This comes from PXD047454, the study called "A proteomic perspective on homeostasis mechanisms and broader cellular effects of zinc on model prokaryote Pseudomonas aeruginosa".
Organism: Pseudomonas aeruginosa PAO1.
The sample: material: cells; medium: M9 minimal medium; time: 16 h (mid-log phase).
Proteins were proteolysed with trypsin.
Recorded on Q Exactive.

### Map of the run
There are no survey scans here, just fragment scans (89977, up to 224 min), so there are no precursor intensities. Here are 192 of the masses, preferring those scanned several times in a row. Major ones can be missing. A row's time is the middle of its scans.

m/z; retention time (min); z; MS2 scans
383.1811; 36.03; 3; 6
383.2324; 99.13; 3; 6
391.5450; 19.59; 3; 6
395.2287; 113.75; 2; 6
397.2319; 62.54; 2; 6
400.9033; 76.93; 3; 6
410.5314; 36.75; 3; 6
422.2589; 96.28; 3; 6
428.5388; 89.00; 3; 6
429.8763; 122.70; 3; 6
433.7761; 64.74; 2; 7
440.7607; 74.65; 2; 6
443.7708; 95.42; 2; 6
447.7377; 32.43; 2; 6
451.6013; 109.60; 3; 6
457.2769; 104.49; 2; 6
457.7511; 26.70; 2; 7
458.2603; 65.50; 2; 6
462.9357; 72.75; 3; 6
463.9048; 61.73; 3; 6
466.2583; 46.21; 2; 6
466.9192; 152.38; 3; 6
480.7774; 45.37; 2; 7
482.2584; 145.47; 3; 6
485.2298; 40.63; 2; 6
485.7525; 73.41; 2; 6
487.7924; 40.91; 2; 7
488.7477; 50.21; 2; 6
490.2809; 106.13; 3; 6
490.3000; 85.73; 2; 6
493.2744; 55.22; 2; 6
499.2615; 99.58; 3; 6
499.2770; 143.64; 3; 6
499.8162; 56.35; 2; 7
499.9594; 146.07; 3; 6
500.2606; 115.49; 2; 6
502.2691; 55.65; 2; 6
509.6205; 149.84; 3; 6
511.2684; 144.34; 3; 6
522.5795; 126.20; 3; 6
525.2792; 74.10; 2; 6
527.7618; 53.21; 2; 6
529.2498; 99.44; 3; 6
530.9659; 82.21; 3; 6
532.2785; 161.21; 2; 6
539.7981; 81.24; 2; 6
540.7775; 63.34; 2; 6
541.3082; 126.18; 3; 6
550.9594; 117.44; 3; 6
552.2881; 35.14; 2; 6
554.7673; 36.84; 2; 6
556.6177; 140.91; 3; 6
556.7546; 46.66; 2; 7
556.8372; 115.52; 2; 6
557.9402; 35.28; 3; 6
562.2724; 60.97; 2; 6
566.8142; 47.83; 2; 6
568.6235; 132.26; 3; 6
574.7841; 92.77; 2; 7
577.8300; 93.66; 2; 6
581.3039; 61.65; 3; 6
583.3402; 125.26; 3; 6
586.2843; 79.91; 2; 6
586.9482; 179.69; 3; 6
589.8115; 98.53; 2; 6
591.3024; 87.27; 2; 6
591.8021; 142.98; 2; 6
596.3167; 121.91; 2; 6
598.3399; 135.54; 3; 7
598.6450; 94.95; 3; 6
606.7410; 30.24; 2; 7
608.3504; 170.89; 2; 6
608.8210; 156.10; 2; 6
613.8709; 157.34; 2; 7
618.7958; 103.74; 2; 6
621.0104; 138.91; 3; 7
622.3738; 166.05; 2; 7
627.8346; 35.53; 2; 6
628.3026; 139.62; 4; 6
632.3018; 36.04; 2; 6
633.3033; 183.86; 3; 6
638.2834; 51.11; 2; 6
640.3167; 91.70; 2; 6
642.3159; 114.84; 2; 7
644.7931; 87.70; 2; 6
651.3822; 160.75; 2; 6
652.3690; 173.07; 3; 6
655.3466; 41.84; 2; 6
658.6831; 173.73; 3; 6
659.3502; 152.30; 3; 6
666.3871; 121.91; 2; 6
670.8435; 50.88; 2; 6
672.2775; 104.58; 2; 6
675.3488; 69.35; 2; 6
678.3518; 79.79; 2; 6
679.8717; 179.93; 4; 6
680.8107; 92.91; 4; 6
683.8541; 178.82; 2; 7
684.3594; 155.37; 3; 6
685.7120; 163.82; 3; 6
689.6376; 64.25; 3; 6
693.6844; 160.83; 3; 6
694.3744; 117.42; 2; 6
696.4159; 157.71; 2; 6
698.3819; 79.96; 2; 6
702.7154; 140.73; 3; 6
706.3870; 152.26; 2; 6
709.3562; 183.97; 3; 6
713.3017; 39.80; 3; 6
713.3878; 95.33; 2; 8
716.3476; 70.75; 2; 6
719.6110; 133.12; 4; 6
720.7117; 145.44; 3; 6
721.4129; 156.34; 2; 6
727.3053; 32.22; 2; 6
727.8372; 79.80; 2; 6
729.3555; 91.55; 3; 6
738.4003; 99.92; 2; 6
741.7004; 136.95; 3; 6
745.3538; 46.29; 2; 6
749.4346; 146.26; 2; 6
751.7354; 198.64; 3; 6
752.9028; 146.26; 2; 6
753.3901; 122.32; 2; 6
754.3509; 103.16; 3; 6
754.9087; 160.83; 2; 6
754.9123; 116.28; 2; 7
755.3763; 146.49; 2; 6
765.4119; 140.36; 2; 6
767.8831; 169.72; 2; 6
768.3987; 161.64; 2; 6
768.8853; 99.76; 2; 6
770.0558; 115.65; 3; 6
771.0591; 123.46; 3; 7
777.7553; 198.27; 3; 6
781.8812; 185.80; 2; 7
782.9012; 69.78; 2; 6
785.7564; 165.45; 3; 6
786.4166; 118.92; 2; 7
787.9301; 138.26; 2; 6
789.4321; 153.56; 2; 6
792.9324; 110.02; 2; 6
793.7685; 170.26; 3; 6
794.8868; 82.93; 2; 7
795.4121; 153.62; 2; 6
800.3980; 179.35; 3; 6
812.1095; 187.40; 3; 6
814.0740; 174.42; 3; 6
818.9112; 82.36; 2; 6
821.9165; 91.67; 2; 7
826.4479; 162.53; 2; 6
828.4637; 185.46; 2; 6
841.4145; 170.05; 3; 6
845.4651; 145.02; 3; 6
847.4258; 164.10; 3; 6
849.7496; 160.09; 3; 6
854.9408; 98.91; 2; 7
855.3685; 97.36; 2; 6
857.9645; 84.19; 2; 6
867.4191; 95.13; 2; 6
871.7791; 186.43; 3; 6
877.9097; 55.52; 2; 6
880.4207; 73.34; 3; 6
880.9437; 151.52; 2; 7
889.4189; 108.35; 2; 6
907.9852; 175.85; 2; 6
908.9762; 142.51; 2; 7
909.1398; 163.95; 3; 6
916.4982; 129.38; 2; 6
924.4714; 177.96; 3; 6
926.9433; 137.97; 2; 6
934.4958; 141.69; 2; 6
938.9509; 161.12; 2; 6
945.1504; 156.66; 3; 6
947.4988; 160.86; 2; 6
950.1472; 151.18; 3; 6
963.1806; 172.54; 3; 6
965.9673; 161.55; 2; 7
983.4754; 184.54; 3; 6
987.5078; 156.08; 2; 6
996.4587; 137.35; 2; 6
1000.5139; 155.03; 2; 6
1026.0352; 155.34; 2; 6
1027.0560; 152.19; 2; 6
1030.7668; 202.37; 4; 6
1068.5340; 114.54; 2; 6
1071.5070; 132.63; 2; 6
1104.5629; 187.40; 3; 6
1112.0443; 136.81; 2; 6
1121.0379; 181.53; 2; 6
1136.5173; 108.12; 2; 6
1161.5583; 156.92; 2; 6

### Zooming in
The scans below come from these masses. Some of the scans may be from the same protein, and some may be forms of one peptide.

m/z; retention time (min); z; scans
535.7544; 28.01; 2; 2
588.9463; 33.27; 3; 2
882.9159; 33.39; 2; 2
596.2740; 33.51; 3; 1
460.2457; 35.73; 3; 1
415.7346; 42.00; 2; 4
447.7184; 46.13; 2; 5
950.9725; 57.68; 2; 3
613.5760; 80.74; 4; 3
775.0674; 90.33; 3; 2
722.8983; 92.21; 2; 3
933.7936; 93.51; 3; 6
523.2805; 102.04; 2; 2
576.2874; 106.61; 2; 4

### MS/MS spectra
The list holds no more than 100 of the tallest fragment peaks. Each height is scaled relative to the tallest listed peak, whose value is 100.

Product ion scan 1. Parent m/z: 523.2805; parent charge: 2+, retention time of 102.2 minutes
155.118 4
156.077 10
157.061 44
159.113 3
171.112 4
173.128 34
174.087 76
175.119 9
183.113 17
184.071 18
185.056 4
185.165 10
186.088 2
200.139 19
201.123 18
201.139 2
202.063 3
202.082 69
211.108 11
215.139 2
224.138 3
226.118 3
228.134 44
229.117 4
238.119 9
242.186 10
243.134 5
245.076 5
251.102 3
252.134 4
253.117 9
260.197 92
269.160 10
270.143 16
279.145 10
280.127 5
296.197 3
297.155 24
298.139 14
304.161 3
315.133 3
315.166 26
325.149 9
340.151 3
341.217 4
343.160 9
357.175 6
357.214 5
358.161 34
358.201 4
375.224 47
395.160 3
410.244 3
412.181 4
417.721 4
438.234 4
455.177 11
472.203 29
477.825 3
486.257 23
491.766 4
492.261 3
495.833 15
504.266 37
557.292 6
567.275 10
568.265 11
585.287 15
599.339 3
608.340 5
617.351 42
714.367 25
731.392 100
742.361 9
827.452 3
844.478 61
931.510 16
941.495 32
Leading candidate: NSLNLEDLK
Estimated confidence: near certain
Source protein: AsmA domain-containing protein (PA5146, Q9HU38)
Assigned peaks:
mz,ion
173.13,internal SL-CO
174.09,a2
183.11,internal SL-H2O
184.07,b2-H2O
185.06,b2-NH3
200.14,internal LN-CO
201.12,internal SL
202.08,b2
215.14,internal LE-CO
228.13,internal LN
229.12,internal DL
242.19,y2-H2O
243.13,internal LE
245.08,internal ED
260.20,y2
297.16,b3-H2O
298.14,b3-NH3
315.17,b3
340.15,internal LED-H2O
341.22,internal LNL
357.18,internal NLE
357.21,y3-H2O
358.16,internal LED
358.20,y3-NH3
375.22,y3
412.18,b4-NH3
472.20,internal NLED
486.26,y4-H2O
504.27,y4
599.34,y5-H2O
617.35,y5
714.37,y6-NH3
731.39,y6
827.45,y7-NH3
844.48,y7
931.51,y8

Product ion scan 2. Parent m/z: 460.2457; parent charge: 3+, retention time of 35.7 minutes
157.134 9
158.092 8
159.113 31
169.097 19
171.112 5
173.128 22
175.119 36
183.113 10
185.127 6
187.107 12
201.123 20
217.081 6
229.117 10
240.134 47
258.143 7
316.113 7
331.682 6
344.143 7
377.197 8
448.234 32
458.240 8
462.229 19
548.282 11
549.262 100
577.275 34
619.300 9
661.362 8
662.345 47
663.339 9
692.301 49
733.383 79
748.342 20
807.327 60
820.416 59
Leading candidate: KRPYWVSTGER
Estimated confidence: likely
Assigned peaks:
mz,ion
158.09,y1-NH3
175.12,y1
462.23,y4
549.26,y5
Probable second peptide in the scan: LDDEAMAR/2 at m/z 460.71, with b2 229.12, b3 344.14, y3 377.20, y4 448.23, y5 577.28, y6 692.30, y7 807.33

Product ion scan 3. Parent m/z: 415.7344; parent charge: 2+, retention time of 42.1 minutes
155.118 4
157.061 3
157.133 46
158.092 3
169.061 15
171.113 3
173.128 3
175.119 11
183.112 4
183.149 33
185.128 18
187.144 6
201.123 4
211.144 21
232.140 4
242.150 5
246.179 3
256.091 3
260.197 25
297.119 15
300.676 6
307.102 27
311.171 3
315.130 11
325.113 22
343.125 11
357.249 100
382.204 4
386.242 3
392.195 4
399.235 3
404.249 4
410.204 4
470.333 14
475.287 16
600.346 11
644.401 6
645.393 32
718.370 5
Leading candidate: EGSSIPLK
Estimated confidence: near certain
Source protein: AsmA domain-containing protein (PA5146, Q9HU38)
Assigned peaks:
mz,ion
169.06,b2-H2O
256.09,b3-H2O
260.20,y2
343.13,b4-H2O
357.25,y3
470.33,y4
644.40,y6

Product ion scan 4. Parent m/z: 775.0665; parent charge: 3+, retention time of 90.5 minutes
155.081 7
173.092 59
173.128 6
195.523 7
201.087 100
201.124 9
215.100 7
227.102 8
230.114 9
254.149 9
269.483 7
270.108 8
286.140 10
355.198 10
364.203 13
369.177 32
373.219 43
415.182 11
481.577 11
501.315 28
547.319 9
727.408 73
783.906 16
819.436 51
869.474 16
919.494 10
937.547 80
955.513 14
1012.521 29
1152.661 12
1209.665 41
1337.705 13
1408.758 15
Leading candidate: AEVDATVASAAQGNTPLPEKPTR
Estimated confidence: near certain
Source protein: AsmA domain-containing protein (PA5146, Q9HU38)
Assigned peaks:
mz,ion
173.09,a2
173.13,internal TV-CO
201.09,b2
201.12,internal TV
215.10,internal VD
227.10,internal PE
230.11,internal ASA
286.14,internal VDA
355.20,y6-H2O^2
364.20,y6^2
373.22,y3
415.18,b4
501.32,y4
727.41,y6
783.91,y15^2
819.44,y16^2
919.49,y18^2
937.55,y8
1012.52,y20^2
1209.67,y11
1337.71,y12
1408.76,y13

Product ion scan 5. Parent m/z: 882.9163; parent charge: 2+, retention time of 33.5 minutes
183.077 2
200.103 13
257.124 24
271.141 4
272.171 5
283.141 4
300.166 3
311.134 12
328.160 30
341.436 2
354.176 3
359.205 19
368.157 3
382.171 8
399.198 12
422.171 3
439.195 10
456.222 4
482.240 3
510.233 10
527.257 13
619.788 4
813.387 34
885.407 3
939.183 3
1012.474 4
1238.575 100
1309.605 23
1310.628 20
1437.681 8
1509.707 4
Leading candidate: GAQAQAPEQAPQNDSPR
Estimated confidence: near certain
Source protein: AsmA domain-containing protein (PA5146, Q9HU38)
Assigned peaks:
mz,ion
200.10,internal AQ
257.12,b3
271.14,internal AQA
272.17,y2
300.17,a4
311.13,b4-NH3
328.16,b4
359.21,y3
399.20,internal AQAQ
439.20,b5-NH3
456.22,b5
510.23,b6-NH3
527.26,b6
619.79,y11^2
813.39,y7
1012.47,y9
1238.58,y11
1309.61,y12
1437.68,y13

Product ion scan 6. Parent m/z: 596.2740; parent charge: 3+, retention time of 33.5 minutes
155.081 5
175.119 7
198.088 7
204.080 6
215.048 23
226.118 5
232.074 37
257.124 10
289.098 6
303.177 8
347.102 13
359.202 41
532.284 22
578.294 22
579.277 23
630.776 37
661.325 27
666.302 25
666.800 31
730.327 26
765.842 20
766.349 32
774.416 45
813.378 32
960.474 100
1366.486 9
Leading candidate: GAQAQAPEQAPQNDSPR with a sodium ion in place of a proton (+21.982 Da) (unlocalised)
Estimated confidence: toss-up
Source protein: AsmA domain-containing protein (PA5146, Q9HU38), if the peptide is right
Assigned peaks:
mz,ion
175.12,y1
257.12,b3
359.20,y3
630.78,y11^2
666.30,y12^2
666.80,y12^2 13C
730.33,y13^2
765.84,y14^2
766.35,y14^2 13C
813.38,y7

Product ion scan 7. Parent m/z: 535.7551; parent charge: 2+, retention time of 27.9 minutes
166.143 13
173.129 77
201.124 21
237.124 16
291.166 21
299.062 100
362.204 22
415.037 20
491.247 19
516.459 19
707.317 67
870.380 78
Leading candidate: VTYTDEASGK
Estimated confidence: near certain
Source protein: AsmA domain-containing protein (PA5146, Q9HU38)
Assigned peaks:
mz,ion
173.13,a2
201.12,b2
237.12,y5-H2O^2
291.17,y3
362.20,y4
491.25,y5
707.32,y7
870.38,y8

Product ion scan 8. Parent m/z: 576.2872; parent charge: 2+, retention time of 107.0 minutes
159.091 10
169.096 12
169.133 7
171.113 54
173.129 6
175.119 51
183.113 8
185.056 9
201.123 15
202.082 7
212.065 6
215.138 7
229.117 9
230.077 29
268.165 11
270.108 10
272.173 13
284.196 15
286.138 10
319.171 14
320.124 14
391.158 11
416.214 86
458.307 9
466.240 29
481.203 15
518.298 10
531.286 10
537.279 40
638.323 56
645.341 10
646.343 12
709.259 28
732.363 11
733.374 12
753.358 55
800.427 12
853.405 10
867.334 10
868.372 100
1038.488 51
Leading candidate: LGLDDTAFSGR
Estimated confidence: near certain
Source protein: AsmA domain-containing protein (PA5146, Q9HU38)
Assigned peaks:
mz,ion
171.11,b2
175.12,y1
201.12,internal LD-CO
229.12,internal LD
284.20,b3
286.14,internal GLD
319.17,y3
466.24,y4
537.28,y5
638.32,y6
753.36,y7
868.37,y8
1038.49,y10

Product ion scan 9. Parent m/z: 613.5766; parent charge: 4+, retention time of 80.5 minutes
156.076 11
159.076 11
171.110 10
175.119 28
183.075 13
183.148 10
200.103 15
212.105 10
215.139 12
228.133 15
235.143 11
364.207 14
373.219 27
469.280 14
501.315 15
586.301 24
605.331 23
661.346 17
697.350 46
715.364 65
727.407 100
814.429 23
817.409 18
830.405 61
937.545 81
Relative to scan 4, this peptide measures about 128.10 Da heavier. The peaks in common include that scan's y3, y4, y6, y6^2 and y8.
Leading candidate: KAEVDATVASAAQGNTPLPEKPTR
Estimated confidence: very likely
Source protein: AsmA domain-containing protein (PA5146, Q9HU38)
Assigned peaks:
mz,ion
159.08,internal AS
175.12,y1
200.10,internal AQ
364.21,y6^2
373.22,y3
469.28,y8^2
501.32,y4
605.33,y11^2
697.35,b7-H2O
715.36,b7
727.41,y6
814.43,b8
937.55,y8

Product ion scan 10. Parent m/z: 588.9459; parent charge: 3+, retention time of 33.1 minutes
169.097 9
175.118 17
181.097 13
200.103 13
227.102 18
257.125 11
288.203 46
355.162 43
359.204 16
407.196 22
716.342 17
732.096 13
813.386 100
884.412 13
The same neutral mass as scan 5, at another charge and at about the same time. The peaks in common include that scan's b3, y3 and y7.
Leading candidate: GAQAQAPEQAPQNDSPR
Estimated confidence: very likely
Source protein: AsmA domain-containing protein (PA5146, Q9HU38)
Assigned peaks:
mz,ion
169.10,internal AP
175.12,y1
200.10,internal AQ
227.10,internal PE
257.13,b3
355.16,internal PEQ
359.20,y3
407.20,y7^2
813.39,y7

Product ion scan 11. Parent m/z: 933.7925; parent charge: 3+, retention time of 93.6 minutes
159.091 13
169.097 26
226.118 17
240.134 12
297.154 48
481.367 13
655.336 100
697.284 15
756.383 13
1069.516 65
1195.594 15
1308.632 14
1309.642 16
Leading candidate: GNWENIGKPAQPQAPAAPSETPPAADGK
Estimated confidence: toss-up
Source protein: AsmA domain-containing protein (PA5146, Q9HU38), if the peptide is right
Assigned peaks:
mz,ion
159.09,imm(W)
169.10,internal PA
226.12,internal QP
240.13,internal APA
297.15,internal PAQ
655.34,y7
697.28,b6-NH3
756.38,y8
1069.52,y11
1308.63,y14
1309.64,y14 13C

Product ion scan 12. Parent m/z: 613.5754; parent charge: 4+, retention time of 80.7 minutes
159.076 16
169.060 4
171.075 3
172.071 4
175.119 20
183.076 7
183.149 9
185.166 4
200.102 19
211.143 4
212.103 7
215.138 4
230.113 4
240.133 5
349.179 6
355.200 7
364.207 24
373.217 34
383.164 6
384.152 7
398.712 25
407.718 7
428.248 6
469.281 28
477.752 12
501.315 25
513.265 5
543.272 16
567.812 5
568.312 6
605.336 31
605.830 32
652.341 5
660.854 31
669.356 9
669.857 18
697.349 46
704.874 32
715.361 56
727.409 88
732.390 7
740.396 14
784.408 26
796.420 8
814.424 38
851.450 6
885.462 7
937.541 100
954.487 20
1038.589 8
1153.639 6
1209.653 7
The same precursor as scan 9 and at about the same time. Shared peaks include that scan's y1, y3, y4, y6, y6^2, y8, y8^2 and y11^2.
Leading candidate: KAEVDATVASAAQGNTPLPEKPTR
Estimated confidence: near certain
Source protein: AsmA domain-containing protein (PA5146, Q9HU38)
Assigned peaks:
mz,ion
159.08,internal AS
172.07,internal GN
175.12,y1
183.15,internal PL-CO
200.10,internal AQ
211.14,internal PL
212.10,internal ASA-H2O
230.11,internal ASA
349.18,b7-H2O^2
355.20,y6-H2O^2
364.21,y6^2
373.22,y3
398.71,b8-H2O^2
407.72,b8^2
428.25,b4
469.28,y8^2
477.75,b10-H2O^2
501.32,y4
513.27,b11-H2O^2
543.27,b5
567.81,y10-H2O^2
568.31,y10-NH3^2
605.34,y11^2
660.85,y12-NH3^2
669.36,y12^2
697.35,b7-H2O
704.87,y13^2
715.36,b7
727.41,y6
740.40,y14^2
796.42,b8-H2O
814.42,b8
885.46,b9
937.54,y8
954.49,b10-H2O
1038.59,y9
1209.65,y11

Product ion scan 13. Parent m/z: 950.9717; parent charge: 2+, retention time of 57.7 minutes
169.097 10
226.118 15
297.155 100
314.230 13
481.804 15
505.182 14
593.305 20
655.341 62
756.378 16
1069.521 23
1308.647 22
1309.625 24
Leading candidate: PAQPQAPAAPSETPPAADGK
Estimated confidence: very likely
Source protein: AsmA domain-containing protein (PA5146, Q9HU38)
Assigned peaks:
mz,ion
169.10,b2
226.12,internal QP
297.16,b3
593.31,b6
655.34,y7
756.38,y8
1069.52,y11
1308.65,y14

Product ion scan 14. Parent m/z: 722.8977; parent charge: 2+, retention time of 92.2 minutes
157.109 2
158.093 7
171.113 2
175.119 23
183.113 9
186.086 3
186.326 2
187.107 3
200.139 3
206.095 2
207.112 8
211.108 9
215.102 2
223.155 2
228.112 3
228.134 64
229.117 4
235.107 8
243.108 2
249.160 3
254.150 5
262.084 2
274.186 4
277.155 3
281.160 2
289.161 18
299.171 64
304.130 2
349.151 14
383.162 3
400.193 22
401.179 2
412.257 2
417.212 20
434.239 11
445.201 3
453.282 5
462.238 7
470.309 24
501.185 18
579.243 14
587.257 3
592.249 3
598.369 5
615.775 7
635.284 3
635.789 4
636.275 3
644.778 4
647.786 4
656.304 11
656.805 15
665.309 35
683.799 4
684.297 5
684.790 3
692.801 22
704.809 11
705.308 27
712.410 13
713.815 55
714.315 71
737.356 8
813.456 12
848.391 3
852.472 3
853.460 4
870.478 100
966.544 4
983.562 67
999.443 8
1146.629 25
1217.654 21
Leading candidate: LNAYLGTNQPVVR
Estimated confidence: near certain
Source protein: AsmA domain-containing protein (PA5146, Q9HU38)
Assigned peaks:
mz,ion
157.11,y1-H2O
158.09,y1-NH3
171.11,internal LG
175.12,y1
186.09,internal NA
200.14,a2
207.11,internal AY-CO
211.11,b2-NH3
228.13,b2
235.11,internal AY
243.11,internal NQ
249.16,internal YL-CO
274.19,y2
277.16,internal YL
281.16,b3-H2O
299.17,b3
349.15,internal NAY
401.18,internal GTNQ
434.24,a4
453.28,y4-NH3
462.24,b4
470.31,y4
598.37,y5
712.41,y6
813.46,y7
852.47,y8-H2O
853.46,y8-NH3
870.48,y8
966.54,y9-NH3
983.56,y9
1146.63,y10
1217.65,y11

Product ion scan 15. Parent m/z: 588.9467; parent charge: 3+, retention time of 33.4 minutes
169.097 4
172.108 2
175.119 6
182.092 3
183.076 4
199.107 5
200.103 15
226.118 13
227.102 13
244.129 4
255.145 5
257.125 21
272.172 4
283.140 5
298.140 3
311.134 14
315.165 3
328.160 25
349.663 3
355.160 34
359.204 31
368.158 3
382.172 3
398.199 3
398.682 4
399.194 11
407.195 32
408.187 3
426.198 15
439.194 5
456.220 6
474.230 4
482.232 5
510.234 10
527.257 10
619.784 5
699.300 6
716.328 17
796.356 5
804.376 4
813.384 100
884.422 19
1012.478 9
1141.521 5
The same neutral mass as scan 5, at another charge and at about the same time. Shared peaks include that scan's b4, b5, b6, y2, y3, y7, y9 and y11^2.
Leading candidate: GAQAQAPEQAPQNDSPR
Estimated confidence: near certain
Source protein: AsmA domain-containing protein (PA5146, Q9HU38)
Assigned peaks:
mz,ion
169.10,internal AP
172.11,internal AQ-CO
175.12,y1
199.11,internal PE-CO
200.10,internal AQ
226.12,internal PQ
227.10,internal PE
255.15,y2-NH3
257.13,b3
272.17,y2
298.14,internal APE
311.13,b4-NH3
328.16,b4
349.66,y6-H2O^2
355.16,internal PEQ
359.20,y3
398.68,y7-NH3^2
407.20,y7^2
426.20,internal QAPE
439.19,b5-NH3
456.22,b5
474.23,y4
510.23,b6-NH3
527.26,b6
619.78,y11^2
699.30,y6-NH3
716.33,y6
796.36,y7-NH3
813.38,y7
884.42,y8
1012.48,y9
1141.52,y10

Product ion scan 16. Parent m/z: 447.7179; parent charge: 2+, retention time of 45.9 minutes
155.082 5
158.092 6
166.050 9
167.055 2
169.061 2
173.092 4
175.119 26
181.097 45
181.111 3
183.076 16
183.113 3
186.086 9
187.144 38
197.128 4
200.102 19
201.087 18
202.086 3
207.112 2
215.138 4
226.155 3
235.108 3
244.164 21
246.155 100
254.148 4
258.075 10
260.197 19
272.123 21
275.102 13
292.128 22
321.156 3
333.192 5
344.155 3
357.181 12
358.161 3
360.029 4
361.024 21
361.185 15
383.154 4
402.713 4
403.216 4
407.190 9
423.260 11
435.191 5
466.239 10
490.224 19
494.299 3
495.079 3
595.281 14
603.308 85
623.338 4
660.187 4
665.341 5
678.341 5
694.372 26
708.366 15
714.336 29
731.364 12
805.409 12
Leading candidate: YQLEDAR
Estimated confidence: near certain
Source protein: AsmA domain-containing protein (PA5146, Q9HU38)
Assigned peaks:
mz,ion
158.09,y1-NH3
175.12,y1
246.16,y2
275.10,b2-NH3
292.13,b2
344.16,y3-NH3
357.18,y6-H2O^2
358.16,internal LED
361.19,y3
490.22,y4
603.31,y5
714.34,y6-NH3
731.36,y6
Probable second peptide in the scan: AQAEAYLK/2 at m/z 447.24, with b2 200.10, y2 260.20, y3 423.26, y4 494.30, y5 623.34, y6 694.37

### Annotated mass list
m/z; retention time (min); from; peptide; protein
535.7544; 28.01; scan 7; VTYTDEASGK; AsmA domain-containing protein (Q9HU38)
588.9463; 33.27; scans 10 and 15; GAQAQAPEQAPQNDSPR; AsmA domain-containing protein (Q9HU38)
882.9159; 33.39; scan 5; GAQAQAPEQAPQNDSPR; AsmA domain-containing protein (Q9HU38)
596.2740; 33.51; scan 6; GAQAQAPEQAPQNDSPR with a sodium ion in place of a proton (+21.982 Da); the site is not settled (only a guess); AsmA domain-containing protein (Q9HU38), if the peptide is right
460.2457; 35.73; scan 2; KRPYWVSTGER (uncertain); -
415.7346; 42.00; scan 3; EGSSIPLK; AsmA domain-containing protein (Q9HU38)
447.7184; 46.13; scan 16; YQLEDAR; AsmA domain-containing protein (Q9HU38)
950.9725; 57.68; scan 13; PAQPQAPAAPSETPPAADGK; AsmA domain-containing protein (Q9HU38)
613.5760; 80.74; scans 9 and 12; KAEVDATVASAAQGNTPLPEKPTR; AsmA domain-containing protein (Q9HU38)
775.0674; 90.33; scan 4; AEVDATVASAAQGNTPLPEKPTR; AsmA domain-containing protein (Q9HU38)
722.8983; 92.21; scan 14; LNAYLGTNQPVVR; AsmA domain-containing protein (Q9HU38)
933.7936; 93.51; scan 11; GNWENIGKPAQPQAPAAPSETPPAADGK (uncertain); AsmA domain-containing protein (Q9HU38), if the peptide is right
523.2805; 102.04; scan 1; NSLNLEDLK; AsmA domain-containing protein (Q9HU38)
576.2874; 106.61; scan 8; LGLDDTAFSGR; AsmA domain-containing protein (Q9HU38)

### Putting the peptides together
- Scans 1, 3, 4, 5, 7, 8, 9, 10, 12, 13, 14, 15 and 16: 10 peptides of AsmA domain-containing protein (PA5146, Q9HU38). These scans cover residues 134-170, 187-196, 212-232, 250-256, 362-381 and 423-446 of its 750 residues. Scans 6 and 11 may belong here too.